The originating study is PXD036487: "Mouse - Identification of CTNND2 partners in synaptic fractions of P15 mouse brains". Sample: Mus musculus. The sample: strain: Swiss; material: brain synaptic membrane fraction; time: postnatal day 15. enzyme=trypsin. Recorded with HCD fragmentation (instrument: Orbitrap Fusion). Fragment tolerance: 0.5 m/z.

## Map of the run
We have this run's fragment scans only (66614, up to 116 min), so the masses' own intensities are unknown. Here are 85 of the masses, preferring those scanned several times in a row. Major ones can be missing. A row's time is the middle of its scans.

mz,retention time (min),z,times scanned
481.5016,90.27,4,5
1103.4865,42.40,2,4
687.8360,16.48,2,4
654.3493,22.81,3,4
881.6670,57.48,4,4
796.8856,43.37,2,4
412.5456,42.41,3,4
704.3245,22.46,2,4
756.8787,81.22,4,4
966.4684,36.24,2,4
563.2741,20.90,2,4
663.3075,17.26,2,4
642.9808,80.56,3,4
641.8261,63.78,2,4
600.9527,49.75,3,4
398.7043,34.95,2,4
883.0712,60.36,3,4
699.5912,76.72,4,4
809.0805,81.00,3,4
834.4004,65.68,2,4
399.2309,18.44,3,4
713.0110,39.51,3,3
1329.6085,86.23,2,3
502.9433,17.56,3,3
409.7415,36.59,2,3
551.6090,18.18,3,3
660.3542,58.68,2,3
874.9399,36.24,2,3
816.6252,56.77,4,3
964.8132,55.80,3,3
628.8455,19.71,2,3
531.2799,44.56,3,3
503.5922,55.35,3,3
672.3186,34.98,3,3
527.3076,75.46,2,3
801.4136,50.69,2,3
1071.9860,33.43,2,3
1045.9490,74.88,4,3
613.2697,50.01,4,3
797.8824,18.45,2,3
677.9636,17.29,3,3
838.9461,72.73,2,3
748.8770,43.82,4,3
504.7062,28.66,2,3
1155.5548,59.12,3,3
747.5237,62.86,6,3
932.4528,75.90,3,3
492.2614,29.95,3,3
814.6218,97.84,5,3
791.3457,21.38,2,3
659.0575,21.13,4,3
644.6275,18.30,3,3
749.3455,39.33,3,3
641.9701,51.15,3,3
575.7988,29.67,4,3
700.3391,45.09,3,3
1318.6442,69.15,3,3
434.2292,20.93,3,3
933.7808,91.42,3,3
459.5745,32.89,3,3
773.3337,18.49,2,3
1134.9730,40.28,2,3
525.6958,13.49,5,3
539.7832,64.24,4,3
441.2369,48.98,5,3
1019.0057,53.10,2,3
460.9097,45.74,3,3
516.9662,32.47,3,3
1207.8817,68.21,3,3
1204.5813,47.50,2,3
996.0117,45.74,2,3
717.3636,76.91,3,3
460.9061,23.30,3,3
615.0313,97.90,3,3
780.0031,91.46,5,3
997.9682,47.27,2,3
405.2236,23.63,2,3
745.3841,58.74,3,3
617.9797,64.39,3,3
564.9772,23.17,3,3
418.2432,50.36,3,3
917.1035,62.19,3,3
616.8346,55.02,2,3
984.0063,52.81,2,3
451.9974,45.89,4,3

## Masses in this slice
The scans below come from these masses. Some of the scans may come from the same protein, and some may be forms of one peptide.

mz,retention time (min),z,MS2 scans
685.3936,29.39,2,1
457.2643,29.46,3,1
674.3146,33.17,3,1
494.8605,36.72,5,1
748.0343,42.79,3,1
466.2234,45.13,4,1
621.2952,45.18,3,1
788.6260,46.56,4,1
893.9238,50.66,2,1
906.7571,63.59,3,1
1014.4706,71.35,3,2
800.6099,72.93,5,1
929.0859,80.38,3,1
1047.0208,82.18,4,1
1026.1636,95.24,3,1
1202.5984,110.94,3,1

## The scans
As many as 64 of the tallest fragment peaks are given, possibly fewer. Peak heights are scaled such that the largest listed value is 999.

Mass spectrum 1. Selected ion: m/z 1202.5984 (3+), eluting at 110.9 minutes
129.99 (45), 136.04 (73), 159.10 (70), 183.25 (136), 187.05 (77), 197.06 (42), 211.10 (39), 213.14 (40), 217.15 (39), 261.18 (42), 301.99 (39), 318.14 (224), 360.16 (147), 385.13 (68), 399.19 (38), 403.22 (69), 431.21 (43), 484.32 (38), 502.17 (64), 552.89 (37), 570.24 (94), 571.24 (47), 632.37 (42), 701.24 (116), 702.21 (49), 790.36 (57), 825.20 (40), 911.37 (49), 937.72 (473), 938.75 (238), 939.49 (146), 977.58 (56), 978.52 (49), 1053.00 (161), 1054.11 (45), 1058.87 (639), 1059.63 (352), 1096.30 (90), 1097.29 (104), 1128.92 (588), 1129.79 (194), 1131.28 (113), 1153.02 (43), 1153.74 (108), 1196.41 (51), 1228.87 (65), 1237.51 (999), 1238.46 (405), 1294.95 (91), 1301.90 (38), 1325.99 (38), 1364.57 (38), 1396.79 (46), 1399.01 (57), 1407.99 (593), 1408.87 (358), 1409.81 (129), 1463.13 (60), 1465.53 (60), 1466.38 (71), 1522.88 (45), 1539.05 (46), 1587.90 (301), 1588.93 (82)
Sequence: GYPLPFDPEDPANSMVPPLAIMERPPPVMVN(deam)GR at M+1, probability 0.75; alternatively GYPLPFDPEDPANSMVPPLAIMERPPPVMVNGR at M+2, probability 0.10
Source protein: Membrane-associated guanylate kinase, WW and PDZ domain-containing protein 2 (Magi2, Q9WVQ1)
Labelled peaks, assuming the first: 484.32 (y9^2+), 937.72 (y17^2+), 1053.00 (y19^2+), 1153.74 (y21^2+), 1237.51 (y23^2+), 1294.95 (y24^2+), 939.49 (y26^3+), 1587.90 (y29^2+), 1058.87 (y29^3+), 1128.92 (y31^3+), 318.14 (b3), 431.21 (b4), 790.36 (b7), 1131.28 (b10), 403.22 (a4), 1407.99 (y26^2+ or b26-H2O^2+), 1196.41 (precursor-H2O^3+), 136.04 (immonium Y)

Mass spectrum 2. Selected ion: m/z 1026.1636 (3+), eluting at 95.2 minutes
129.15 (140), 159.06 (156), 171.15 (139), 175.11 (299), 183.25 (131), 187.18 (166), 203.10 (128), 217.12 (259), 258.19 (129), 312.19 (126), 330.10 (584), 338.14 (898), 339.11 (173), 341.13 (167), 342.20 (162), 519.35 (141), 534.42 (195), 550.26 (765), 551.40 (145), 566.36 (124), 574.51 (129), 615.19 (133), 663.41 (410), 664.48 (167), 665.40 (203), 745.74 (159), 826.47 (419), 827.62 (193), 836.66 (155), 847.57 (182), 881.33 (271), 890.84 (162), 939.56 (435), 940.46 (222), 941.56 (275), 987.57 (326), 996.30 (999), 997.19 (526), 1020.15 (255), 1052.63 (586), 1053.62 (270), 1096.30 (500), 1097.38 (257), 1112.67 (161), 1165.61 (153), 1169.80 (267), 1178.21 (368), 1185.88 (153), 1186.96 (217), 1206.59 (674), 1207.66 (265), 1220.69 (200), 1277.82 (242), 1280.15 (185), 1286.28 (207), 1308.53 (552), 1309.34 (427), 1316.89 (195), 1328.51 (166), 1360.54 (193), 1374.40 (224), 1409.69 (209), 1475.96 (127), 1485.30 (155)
Sequence: TDLMGFGYSLPDQNKGN(deam)NALLYIPDYR, probability 0.55; alternatively TDLMGFGYSLPDQNKGNN(deam)ALLYIPDYR, probability 0.30; alternatively TDLMGFGYSLPDQN(deam)KGNNALLYIPDYR, probability 0.05
Source protein: a variant or close relative of Roundabout homolog 2 (Robo2, Q7TPD3)
Labelled peaks, assuming the first: 175.11 (y1), 338.14 (y2), 550.26 (y4), 663.41 (y5), 826.47 (y6), 939.56 (y7), 1052.63 (y8), 1409.69 (y12), 890.84 (y15^2+), 996.30 (y17^2+), 1096.30 (y19^2+), 1178.21 (y20^2+), 1206.59 (y21^2+), 1280.15 (y22^2+), 1308.53 (y23^2+), 1374.40 (y24^2+), 217.12 (b2), 330.10 (b3), 665.40 (b6), 1220.69 (y10-NH3), 987.57 (y17-H2O^2+), 312.19 (b3-H2O), 1020.15 (precursor-H2O^3+), 551.40 (y4 isotope), 664.48 (y5 isotope), 827.62 (y6 isotope), 940.46 (y7 isotope), 1053.62 (y8 isotope)

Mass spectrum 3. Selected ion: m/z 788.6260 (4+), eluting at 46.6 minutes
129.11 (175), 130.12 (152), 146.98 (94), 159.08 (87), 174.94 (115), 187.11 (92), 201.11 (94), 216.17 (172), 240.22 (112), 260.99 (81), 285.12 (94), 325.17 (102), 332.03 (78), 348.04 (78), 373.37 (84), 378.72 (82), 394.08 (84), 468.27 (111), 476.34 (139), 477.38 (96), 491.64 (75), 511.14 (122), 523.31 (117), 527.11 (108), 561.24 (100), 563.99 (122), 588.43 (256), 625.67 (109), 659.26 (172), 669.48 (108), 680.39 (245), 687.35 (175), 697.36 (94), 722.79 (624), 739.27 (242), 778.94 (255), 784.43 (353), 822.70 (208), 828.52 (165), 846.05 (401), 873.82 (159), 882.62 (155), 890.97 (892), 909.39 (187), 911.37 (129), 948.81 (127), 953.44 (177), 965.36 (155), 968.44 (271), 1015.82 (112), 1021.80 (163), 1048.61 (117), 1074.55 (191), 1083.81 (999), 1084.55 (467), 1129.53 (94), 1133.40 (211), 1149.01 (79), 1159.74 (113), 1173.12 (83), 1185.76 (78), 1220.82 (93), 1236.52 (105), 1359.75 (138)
Sequence: QGVGSEESLVPYSKPSFPSPGGHSSSGTSSSK, probability 0.90
Source protein: Roundabout homolog 2 (Robo2, Q7TPD3)
Labelled peaks: 1021.80 (y11), 588.43 (y13^2+), 1359.75 (y15), 846.05 (y18^2+), 1133.40 (y23^2+), 687.35 (b7), 491.64 (y5-H2O), 669.48 (b7-H2O), 722.79 (y22^3+ or b14-H2O^2+), 1083.81 (b11 or y22^2+), 784.43 (precursor-H2O^4+)

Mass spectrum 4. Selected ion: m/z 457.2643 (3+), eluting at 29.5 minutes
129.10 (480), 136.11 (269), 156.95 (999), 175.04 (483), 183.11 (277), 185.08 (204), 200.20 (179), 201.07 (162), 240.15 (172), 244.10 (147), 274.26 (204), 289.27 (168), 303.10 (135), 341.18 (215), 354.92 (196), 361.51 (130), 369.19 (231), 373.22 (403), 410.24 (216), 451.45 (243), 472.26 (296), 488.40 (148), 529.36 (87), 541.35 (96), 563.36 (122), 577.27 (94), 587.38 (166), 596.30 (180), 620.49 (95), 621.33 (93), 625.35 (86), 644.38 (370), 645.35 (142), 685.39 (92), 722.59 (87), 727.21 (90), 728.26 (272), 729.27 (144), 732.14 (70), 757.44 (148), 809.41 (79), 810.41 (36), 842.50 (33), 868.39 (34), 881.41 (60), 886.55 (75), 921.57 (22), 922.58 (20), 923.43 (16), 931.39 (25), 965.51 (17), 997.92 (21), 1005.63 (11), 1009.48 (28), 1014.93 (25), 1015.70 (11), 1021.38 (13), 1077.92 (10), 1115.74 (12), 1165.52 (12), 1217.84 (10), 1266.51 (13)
Sequence: QVQKELGDVVVR, probability 0.99
Source protein: Roundabout homolog 2 (Robo2, Q7TPD3)
Labelled peaks: 175.04 (y1), 274.26 (y2), 373.22 (y3), 472.26 (y4), 587.38 (y5), 644.38 (y6), 757.44 (y7), 886.55 (y8), 156.95 (y1-H2O), 868.39 (y8-H2O), 596.30 (b5-NH3), 354.92 (b6-H2O^2+), 881.41 (b8-NH3), 200.20 (a2), 451.45 (precursor-H2O^3+), 645.35 (y6 isotope)

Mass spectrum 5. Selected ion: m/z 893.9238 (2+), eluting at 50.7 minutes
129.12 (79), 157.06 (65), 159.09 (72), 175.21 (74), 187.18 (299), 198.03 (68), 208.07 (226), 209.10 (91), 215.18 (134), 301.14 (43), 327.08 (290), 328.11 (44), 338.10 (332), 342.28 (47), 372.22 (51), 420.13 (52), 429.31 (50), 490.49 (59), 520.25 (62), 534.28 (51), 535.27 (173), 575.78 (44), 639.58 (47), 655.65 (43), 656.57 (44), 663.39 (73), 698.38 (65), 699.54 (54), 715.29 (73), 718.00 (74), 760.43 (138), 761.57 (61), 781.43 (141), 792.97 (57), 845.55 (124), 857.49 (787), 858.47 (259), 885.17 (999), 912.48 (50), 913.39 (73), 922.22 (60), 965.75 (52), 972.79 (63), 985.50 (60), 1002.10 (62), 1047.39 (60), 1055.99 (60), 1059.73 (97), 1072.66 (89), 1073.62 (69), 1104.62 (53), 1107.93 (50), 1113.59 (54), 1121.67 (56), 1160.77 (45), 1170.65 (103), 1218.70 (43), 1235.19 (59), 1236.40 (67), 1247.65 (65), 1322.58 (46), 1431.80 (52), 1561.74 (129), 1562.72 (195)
Sequence: QPPGGDYSQPPPLDYR, probability 0.99
Source protein: Membrane-associated guanylate kinase, WW and PDZ domain-containing protein 2 (Magi2, Q9WVQ1)
Labelled peaks: 175.21 (y1), 338.10 (y2), 663.39 (y5), 760.43 (y6), 857.49 (y7), 985.50 (y8), 1072.66 (y9), 1561.74 (y14), 781.43 (y14^2+), 715.29 (b7), 157.06 (y1-H2O), 1218.70 (y10-NH3), 208.07 (b2-H2O), 420.13 (b5-NH3), 534.28 (b6-H2O), 535.27 (b6-NH3), 698.38 (b7-NH3), 912.48 (b9-H2O), 913.39 (b9-NH3), 1431.80 (b14-H2O), 885.17 (precursor-H2O^2+), 761.57 (y6 isotope), 858.47 (y7 isotope), 1073.62 (y9 isotope)

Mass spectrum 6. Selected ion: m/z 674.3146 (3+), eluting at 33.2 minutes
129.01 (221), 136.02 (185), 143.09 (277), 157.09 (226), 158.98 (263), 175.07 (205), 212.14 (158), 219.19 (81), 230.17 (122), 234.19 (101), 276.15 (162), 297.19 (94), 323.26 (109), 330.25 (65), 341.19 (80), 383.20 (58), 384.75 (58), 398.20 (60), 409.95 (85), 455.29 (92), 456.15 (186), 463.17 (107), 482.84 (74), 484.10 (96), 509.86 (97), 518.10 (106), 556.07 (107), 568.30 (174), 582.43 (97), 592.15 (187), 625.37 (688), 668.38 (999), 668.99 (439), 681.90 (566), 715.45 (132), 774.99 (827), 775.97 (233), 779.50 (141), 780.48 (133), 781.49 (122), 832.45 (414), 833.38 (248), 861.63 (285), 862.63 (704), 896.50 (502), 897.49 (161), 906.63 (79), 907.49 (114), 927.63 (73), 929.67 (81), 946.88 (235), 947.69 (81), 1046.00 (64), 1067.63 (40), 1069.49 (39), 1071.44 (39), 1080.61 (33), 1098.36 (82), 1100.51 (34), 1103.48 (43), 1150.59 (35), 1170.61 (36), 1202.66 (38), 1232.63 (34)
Sequence: QTQDWINSTERQEETR, probability 0.99
Source protein: Roundabout homolog 2 (Robo2, Q7TPD3)
Labelled peaks: 175.07 (y1), 276.15 (y2), 409.95 (y6^2+), 568.30 (y9^2+), 625.37 (y10^2+), 681.90 (y11^2+), 774.99 (y12^2+), 832.45 (y13^2+), 896.50 (y14^2+), 946.88 (y15^2+), 230.17 (b2), 157.09 (y1-H2O), 1232.63 (y10-NH3), 212.14 (b2-H2O), 341.19 (b3-NH3), 456.15 (b4-NH3), 455.29 (b4-H2O or y11^3+), 668.38 (precursor-H2O^3+), 158.98 (immonium W)

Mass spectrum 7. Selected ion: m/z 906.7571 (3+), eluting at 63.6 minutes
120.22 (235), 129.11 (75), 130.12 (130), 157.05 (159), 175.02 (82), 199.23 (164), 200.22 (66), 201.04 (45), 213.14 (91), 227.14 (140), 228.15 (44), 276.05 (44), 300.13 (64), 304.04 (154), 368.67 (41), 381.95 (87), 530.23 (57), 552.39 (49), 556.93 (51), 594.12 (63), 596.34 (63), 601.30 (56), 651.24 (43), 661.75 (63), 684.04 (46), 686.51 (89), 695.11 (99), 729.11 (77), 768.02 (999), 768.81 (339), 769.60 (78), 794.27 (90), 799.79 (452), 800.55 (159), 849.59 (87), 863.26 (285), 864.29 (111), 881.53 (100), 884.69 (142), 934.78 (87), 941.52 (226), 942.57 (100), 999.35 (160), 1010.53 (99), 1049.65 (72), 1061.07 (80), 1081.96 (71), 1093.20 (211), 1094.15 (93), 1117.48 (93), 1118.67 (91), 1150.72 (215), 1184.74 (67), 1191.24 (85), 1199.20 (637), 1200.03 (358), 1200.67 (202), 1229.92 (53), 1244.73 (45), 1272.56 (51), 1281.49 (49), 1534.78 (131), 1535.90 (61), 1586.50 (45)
Sequence: SSFPDSTEAFDPRKPDPYELYEK, probability 0.99
Source protein: Membrane-associated guanylate kinase, WW and PDZ domain-containing protein 2 (Magi2, Q9WVQ1)
Labelled peaks: 276.05 (y2), 552.39 (y4), 941.52 (y7), 1534.78 (y12), 768.02 (y12^2+), 934.78 (y15^2+), 999.35 (y16^2+), 1049.65 (y17^2+), 1093.20 (y18^2+), 729.11 (y18^3+), 1150.72 (y19^2+), 1199.20 (y20^2+), 799.79 (y20^3+), 1272.56 (y21^2+), 175.02 (b2), 1281.49 (b12), 129.11 (y1-H2O), 130.12 (y1-NH3), 157.05 (b2-H2O), 304.04 (b3-H2O), 1010.53 (b18-H2O^2+), 120.22 (immonium F), 942.57 (y7 isotope), 1535.90 (y12 isotope)

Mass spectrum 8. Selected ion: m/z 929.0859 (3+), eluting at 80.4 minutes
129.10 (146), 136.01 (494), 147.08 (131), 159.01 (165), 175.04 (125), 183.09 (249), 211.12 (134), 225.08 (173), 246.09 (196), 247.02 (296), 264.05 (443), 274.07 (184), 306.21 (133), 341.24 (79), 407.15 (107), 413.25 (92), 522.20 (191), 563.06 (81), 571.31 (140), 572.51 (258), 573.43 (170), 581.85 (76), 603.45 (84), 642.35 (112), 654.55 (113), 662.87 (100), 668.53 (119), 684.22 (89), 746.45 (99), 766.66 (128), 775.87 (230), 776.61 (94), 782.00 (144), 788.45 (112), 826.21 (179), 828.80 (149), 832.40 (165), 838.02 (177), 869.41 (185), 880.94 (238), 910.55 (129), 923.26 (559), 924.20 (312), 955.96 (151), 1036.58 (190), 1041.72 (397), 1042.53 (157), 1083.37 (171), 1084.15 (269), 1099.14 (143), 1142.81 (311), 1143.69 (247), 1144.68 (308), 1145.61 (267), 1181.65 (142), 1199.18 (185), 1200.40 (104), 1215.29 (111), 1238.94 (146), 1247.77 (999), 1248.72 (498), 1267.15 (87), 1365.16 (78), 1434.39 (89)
Sequence: QYPLSDYRQPQDFDYFTVDMEK, probability 0.99
Source protein: Membrane-associated guanylate kinase, WW and PDZ domain-containing protein 2 (Magi2, Q9WVQ1)
Labelled peaks: 147.08 (y1), 407.15 (y3), 522.20 (y4), 869.41 (y7), 1041.72 (y16^2+), 1099.14 (y17^2+), 1142.81 (y18^2+), 1199.18 (y19^2+), 1247.77 (y20^2+), 832.40 (y20^3+), 746.45 (b12^2+), 1083.37 (b17^2+), 129.10 (y1-H2O), 274.07 (b2-H2O), 571.31 (b5-H2O), 264.05 (a2), 923.26 (precursor-H2O^3+), 136.01 (immonium Y)

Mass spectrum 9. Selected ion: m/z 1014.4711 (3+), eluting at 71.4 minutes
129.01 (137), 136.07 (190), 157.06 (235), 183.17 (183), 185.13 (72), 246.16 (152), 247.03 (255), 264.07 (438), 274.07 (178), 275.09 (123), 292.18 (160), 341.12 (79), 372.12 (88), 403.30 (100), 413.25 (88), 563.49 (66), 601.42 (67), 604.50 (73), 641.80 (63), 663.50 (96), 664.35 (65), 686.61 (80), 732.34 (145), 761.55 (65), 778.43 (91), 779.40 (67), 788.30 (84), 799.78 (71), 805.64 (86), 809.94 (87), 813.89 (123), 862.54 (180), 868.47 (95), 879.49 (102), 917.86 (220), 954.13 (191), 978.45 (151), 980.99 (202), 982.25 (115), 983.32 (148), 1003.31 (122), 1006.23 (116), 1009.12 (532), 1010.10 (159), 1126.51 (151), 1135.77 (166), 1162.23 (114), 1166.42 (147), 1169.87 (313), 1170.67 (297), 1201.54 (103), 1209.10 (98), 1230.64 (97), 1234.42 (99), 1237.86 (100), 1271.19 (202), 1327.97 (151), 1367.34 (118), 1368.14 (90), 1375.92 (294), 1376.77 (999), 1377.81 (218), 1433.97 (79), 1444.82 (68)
Compared with scan 8, the neutral mass is about 256.16 Da heavier. Shifted by that mass, divided by the ion's charge: that scan's y1 to 403.30 (y4 here), y3 to 663.50 (y6 here), y4 to 778.43 (y7 here), y16^2+ to 1169.87 (y19^2+ here), y20^2+ to 1375.92 (y23^2+ here).
Sequence: QYPLSDYRQPQDFDYFTVDMEKGAK, probability 0.90
Source protein: Membrane-associated guanylate kinase, WW and PDZ domain-containing protein 2 (Magi2, Q9WVQ1)
Labelled peaks: 403.30 (y4), 663.50 (y6), 778.43 (y7), 978.45 (y9), 563.49 (y10^2+), 1169.87 (y19^2+), 1375.92 (y23^2+), 292.18 (b2), 1376.77 (b11), 761.55 (y7-NH3), 274.07 (b2-H2O), 372.12 (b3-NH3), 1230.64 (b10-H2O), 868.47 (b14-H2O^2+), 264.07 (a2), 136.07 (immonium Y), 1377.81 (b11 isotope)

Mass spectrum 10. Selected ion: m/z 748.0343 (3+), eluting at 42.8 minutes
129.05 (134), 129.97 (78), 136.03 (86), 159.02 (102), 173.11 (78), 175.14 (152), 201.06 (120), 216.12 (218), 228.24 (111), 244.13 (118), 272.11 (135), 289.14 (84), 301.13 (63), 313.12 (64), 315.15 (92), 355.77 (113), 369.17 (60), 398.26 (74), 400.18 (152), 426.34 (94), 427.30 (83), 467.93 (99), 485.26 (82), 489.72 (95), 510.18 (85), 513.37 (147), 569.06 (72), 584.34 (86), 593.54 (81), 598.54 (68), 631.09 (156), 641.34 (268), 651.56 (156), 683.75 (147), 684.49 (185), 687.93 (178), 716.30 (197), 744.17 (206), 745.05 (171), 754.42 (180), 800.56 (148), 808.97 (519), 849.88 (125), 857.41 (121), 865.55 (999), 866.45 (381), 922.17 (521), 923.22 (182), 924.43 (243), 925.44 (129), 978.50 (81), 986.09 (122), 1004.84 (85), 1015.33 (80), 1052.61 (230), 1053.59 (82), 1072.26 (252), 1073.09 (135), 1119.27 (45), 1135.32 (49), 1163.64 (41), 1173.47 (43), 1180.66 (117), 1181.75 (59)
Sequence: VGDQIIEINGESTRDMTHAR, probability 0.90
Source protein: Membrane-associated guanylate kinase, WW and PDZ domain-containing protein 2 (Magi2, Q9WVQ1)
Labelled peaks: 175.14 (y1), 631.09 (y11^2+), 687.93 (y12^2+), 808.97 (y14^2+), 865.55 (y15^2+), 922.17 (y16^2+), 986.09 (y17^2+), 1072.26 (y19^2+), 272.11 (b3), 400.18 (b4), 513.37 (b5), 228.24 (y2-H2O), 129.05 (a2), 244.13 (a3)

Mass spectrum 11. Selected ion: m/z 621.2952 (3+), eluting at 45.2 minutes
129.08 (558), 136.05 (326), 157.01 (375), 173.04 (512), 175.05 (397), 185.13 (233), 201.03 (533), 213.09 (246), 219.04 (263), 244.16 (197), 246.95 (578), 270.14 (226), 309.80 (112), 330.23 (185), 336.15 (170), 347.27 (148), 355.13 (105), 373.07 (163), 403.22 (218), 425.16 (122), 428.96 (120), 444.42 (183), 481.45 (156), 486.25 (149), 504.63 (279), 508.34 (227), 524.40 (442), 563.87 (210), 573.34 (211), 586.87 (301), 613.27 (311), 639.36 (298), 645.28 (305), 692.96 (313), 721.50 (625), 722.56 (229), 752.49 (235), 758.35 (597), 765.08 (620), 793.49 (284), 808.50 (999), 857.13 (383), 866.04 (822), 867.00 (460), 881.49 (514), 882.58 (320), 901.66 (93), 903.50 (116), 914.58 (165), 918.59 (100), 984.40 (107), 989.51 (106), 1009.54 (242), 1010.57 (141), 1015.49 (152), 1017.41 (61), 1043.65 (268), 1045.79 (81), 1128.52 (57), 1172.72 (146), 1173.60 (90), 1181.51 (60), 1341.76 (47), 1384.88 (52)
Sequence: MDSSGPDYKELDVHLR, probability 0.99
Source protein: Membrane-associated guanylate kinase, WW and PDZ domain-containing protein 2 (Magi2, Q9WVQ1)
Labelled peaks: 175.05 (y1), 425.16 (y3), 213.09 (y3^2+), 524.40 (y4), 639.36 (y5), 752.49 (y6), 881.49 (y7), 1009.54 (y8), 1172.72 (y9), 586.87 (y9^2+), 1384.88 (y11), 692.96 (y11^2+), 721.50 (y12^2+), 481.45 (y12^3+), 765.08 (y13^2+), 808.50 (y14^2+), 866.04 (y15^2+), 246.95 (b2), 157.01 (y1-H2O), 270.14 (y2-H2O), 403.22 (b4-H2O), 219.04 (a2), 136.05 (immonium Y), 882.58 (y7 isotope), 1010.57 (y8 isotope), 1173.60 (y9 isotope)

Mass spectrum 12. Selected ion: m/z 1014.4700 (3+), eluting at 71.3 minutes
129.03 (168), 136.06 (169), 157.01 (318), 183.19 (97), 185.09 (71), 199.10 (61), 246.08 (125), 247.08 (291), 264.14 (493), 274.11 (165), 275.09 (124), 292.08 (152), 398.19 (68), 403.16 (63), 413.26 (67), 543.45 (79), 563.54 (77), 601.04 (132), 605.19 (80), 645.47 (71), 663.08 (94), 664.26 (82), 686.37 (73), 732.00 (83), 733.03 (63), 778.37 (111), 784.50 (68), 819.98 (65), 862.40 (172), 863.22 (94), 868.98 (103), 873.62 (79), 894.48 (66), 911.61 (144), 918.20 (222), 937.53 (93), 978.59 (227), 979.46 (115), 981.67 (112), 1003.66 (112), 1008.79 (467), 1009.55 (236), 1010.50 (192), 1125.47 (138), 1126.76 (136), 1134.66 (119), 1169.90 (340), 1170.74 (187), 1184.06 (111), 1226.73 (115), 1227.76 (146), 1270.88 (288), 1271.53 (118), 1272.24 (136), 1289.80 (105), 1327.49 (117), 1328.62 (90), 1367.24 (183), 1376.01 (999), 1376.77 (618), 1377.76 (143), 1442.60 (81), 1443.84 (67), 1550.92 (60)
Same precursor as scan 9 and at about the same time. The peaks in common include that scan's b2, y4, y7, y9, y10^2+, y19^2+ and y23^2+.
Sequence: QYPLSDYRQPQDFDYFTVDMEKGAK, probability 0.99
Source protein: Membrane-associated guanylate kinase, WW and PDZ domain-containing protein 2 (Magi2, Q9WVQ1)
Labelled peaks: 403.16 (y4), 778.37 (y7), 978.59 (y9), 1125.47 (y10), 563.54 (y10^2+), 1550.92 (y13), 1169.90 (y19^2+), 1270.88 (y21^2+), 1327.49 (y22^2+), 1376.01 (y23^2+), 292.08 (b2), 819.98 (b13^2+), 129.03 (y1-H2O), 1271.53 (y11-NH3), 274.11 (b2-H2O), 686.37 (b6-H2O), 1134.66 (b9-NH3), 264.14 (a2), 1008.79 (precursor-H2O^3+), 136.06 (immonium Y), 979.46 (y9 isotope)

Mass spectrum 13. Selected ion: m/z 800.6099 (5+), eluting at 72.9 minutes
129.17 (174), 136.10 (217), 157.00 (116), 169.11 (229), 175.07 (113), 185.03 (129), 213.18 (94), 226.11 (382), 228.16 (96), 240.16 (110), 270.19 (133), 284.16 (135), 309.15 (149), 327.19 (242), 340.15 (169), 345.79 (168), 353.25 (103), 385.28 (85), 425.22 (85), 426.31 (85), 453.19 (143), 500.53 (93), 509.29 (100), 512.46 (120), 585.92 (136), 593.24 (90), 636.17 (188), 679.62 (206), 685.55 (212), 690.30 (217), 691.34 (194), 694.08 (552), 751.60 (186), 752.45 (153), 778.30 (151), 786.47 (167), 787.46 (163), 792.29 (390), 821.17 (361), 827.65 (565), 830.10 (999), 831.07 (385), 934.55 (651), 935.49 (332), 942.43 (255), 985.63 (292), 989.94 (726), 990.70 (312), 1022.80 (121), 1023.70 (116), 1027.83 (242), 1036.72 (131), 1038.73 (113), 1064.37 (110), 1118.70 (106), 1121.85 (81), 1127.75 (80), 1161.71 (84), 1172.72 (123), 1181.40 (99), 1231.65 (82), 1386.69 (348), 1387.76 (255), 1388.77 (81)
Sequence: TPKPMMDRWENQGSPQTSLSAPAVPQNLPFPPALHR at M+3, probability 0.85
Source protein: Membrane-associated guanylate kinase, WW and PDZ domain-containing protein 2 (Magi2, Q9WVQ1)
Labelled peaks: 175.07 (y1), 425.22 (y3), 593.24 (y5), 690.30 (y6), 345.79 (y6^2+), 934.55 (y8), 1161.71 (y10), 827.65 (y15^2+), 327.19 (b3), 786.47 (b13^2+), 830.10 (b14^2+), 942.43 (b16^2+), 1036.72 (b18^2+), 309.15 (b3-H2O), 1127.75 (b20-H2O^2+), 157.00 (y1-H2O or y2^2+), 694.08 (b11^2+ or y12^2+), 1386.69 (y12 or b11), 935.49 (y8 isotope)

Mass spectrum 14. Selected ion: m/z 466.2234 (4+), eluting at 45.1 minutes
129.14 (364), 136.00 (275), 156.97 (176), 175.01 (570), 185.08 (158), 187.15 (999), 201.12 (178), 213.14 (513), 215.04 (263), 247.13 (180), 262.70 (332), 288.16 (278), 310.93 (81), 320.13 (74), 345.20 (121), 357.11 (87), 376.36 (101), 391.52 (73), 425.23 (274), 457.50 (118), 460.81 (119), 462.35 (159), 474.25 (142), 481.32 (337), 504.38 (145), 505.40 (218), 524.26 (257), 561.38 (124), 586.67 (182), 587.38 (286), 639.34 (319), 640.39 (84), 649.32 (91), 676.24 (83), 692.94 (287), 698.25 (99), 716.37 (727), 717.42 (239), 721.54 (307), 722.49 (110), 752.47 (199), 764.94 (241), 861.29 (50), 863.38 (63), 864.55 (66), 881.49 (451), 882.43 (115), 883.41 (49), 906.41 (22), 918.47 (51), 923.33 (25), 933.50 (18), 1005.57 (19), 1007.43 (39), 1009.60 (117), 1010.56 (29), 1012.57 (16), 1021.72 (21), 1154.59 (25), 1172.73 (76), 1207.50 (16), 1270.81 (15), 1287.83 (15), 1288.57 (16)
Same neutral mass as scan 11, in a different charge state and at about the same time. The peaks in common include that scan's y7, y8, y9, y9^2+, y11^2+, y12^2+, y12^3+ and y13^2+.
Sequence: MDSSGPDYKELDVHLR, probability 0.99
Source protein: Membrane-associated guanylate kinase, WW and PDZ domain-containing protein 2 (Magi2, Q9WVQ1)
Labelled peaks: 175.01 (y1), 288.16 (y2), 425.23 (y3), 213.14 (y3^2+), 524.26 (y4), 262.70 (y4^2+), 639.34 (y5), 320.13 (y5^2+), 752.47 (y6), 881.49 (y7), 1009.60 (y8), 505.40 (y8^2+), 1172.73 (y9), 586.67 (y9^2+), 391.52 (y9^3+), 692.94 (y11^2+), 721.54 (y12^2+), 481.32 (y12^3+), 764.94 (y13^2+), 247.13 (b2), 863.38 (y7-H2O), 864.55 (y7-NH3), 1154.59 (y9-H2O), 136.00 (immonium Y), 640.39 (y5 isotope), 882.43 (y7 isotope), 1010.56 (y8 isotope)

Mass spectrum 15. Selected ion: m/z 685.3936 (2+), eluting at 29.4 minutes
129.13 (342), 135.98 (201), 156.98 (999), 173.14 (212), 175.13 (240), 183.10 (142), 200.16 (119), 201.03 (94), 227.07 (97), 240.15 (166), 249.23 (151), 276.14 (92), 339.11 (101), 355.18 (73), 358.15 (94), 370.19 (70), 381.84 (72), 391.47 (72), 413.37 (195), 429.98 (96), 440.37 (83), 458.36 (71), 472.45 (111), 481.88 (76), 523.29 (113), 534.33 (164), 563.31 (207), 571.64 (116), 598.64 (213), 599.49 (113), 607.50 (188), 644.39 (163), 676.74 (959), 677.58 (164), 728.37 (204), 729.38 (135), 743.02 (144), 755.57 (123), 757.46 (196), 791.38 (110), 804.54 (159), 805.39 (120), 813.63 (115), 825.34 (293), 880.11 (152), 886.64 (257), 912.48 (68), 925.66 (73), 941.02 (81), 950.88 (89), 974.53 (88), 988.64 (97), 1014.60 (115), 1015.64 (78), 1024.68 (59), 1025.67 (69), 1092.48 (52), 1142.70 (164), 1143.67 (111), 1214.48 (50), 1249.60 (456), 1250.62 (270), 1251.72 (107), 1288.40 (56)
The same neutral mass as scan 4, at another charge and at about the same time. The peaks in common include scan 4's y1, y4, y6, y7 and y8.
Sequence: QVQKELGDVVVR, probability 0.99
Source protein: Roundabout homolog 2 (Robo2, Q7TPD3)
Labelled peaks: 175.13 (y1), 472.45 (y4), 644.39 (y6), 757.46 (y7), 886.64 (y8), 1014.60 (y9), 1142.70 (y10), 156.98 (y1-H2O), 370.19 (y7-H2O^2+), 339.11 (b3-NH3), 200.16 (a2), 676.74 (precursor-H2O^2+), 1015.64 (y9 isotope), 1143.67 (y10 isotope)

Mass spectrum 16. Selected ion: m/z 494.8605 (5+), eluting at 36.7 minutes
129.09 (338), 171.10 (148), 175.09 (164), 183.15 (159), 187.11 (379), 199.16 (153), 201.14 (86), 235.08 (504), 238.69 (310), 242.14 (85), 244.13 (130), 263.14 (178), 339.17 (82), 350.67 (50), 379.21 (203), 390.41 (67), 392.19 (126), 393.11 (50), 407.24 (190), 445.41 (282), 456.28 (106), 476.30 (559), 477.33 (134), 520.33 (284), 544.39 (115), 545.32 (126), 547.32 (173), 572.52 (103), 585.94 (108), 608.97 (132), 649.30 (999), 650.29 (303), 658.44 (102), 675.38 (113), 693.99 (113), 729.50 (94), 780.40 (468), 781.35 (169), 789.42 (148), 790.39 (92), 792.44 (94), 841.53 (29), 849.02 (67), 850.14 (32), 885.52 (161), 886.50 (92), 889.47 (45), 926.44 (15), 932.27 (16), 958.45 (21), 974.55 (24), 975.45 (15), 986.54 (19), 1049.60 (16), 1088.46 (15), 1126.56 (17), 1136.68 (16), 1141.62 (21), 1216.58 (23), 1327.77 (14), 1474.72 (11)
Sequence: LQQHNMPHTELGAKPLQAPGFR, probability 0.99
Source protein: Membrane-associated guanylate kinase, WW and PDZ domain-containing protein 2 (Magi2, Q9WVQ1)
Labelled peaks: 175.09 (y1), 379.21 (y3), 476.30 (y4), 238.69 (y4^2+), 547.32 (y5), 675.38 (y6), 885.52 (y8), 1141.62 (y11), 242.14 (b2), 986.54 (b8), 544.39 (b9^2+), 1216.58 (b10), 608.97 (b10^2+), 693.99 (b12^2+), 729.50 (b13^2+), 658.44 (y6-NH3), 889.47 (b16-H2O^2+), 958.45 (a8), 477.33 (y4 isotope), 886.50 (y8 isotope)

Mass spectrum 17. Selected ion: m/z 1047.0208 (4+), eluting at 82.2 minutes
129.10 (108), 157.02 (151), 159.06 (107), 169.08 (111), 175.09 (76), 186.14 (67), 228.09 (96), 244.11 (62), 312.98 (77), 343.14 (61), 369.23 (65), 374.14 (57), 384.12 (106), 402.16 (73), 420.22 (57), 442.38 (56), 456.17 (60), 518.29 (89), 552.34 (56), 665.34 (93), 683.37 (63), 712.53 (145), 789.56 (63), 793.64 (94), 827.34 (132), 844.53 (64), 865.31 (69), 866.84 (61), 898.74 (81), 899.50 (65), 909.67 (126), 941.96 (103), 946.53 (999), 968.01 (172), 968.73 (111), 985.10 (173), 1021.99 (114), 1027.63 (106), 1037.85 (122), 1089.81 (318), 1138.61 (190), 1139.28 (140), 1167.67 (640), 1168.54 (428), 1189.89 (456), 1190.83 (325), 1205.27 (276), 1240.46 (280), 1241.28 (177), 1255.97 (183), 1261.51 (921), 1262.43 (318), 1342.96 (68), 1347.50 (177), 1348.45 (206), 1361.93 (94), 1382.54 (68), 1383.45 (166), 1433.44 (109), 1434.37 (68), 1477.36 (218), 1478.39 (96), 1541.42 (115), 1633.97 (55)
Sequence: GVASSPAISFGQQSTATLTPSPREEMQ(deam)PMLQAHLDELTR at M+2, probability 0.35; alternatively GVASSPAISFGQQSTATLTPSPREEMQPMLQAHLDELTR at M+3, probability 0.35; alternatively GVASSPAISFGQQSTATLTPSPREEMQPMLQ(deam)AHLDELTR at M+2, probability 0.20
Source protein: Roundabout homolog 2 (Robo2, Q7TPD3)
Labelled peaks, assuming the first: 175.09 (y1), 518.29 (y4), 442.38 (y7^2+), 712.53 (y12^2+), 1189.89 (y20^2+), 1240.46 (y21^2+), 1347.50 (y23^2+), 1383.45 (y24^2+), 1477.36 (y26^2+), 1541.42 (y27^2+), 1633.97 (y29^2+), 1089.81 (y29^3+), 1138.61 (y30^3+), 1167.67 (y31^3+), 1205.27 (y32^3+), 1261.51 (y34^3+), 1342.96 (y37^3+), 157.02 (b2), 228.09 (b3), 402.16 (b5), 683.37 (b8), 384.12 (b5-H2O), 552.34 (b7-H2O), 665.34 (b8-H2O), 129.10 (a2), 946.53 (a11)

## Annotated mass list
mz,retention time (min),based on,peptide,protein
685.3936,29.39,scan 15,QVQKELGDVVVR,Robo2
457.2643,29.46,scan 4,QVQKELGDVVVR,Robo2
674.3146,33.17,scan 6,QTQDWINSTERQEETR,Robo2
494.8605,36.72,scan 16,LQQHNMPHTELGAKPLQAPGFR,Magi2
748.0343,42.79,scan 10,VGDQIIEINGESTRDMTHAR,Magi2
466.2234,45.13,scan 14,MDSSGPDYKELDVHLR,Magi2
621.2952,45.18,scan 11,MDSSGPDYKELDVHLR,Magi2
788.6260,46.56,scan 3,QGVGSEESLVPYSKPSFPSPGGHSSSGTSSSK,Robo2
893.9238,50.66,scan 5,QPPGGDYSQPPPLDYR,Magi2
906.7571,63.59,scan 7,SSFPDSTEAFDPRKPDPYELYEK,Magi2
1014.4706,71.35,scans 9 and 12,QYPLSDYRQPQDFDYFTVDMEKGAK,Magi2
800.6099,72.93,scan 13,TPKPMMDRWENQGSPQTSLSAPAVPQNLPFPPALHR at M+3,Magi2
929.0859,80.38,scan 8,QYPLSDYRQPQDFDYFTVDMEK,Magi2
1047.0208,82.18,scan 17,GVASSPAISFGQQSTATLTPSPREEMQ(deam)PMLQAHLDELTR at M+2 (uncertain),Robo2
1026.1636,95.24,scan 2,TDLMGFGYSLPDQNKGN(deam)NALLYIPDYR (site uncertain),a variant or close relative of Robo2
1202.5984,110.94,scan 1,GYPLPFDPEDPANSMVPPLAIMERPPPVMVN(deam)GR at M+1 (uncertain),Magi2

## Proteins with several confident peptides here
- Scans 1, 5, 7, 8, 9, 10, 11, 12, 13, 14 and 16: 9 peptides of Membrane-associated guanylate kinase, WW and PDZ domain-containing protein 2 (Magi2, Q9WVQ1). These scans cover residues 386-407, 508-540, 689-747, 766-781, 1100-1115, 1123-1147 and 1182-1201 of its 1275 residues.
- Scans 2, 3, 4, 6, 15 and 17: 5 peptides of Roundabout homolog 2 (Robo2, Q7TPD3) or of its close relatives.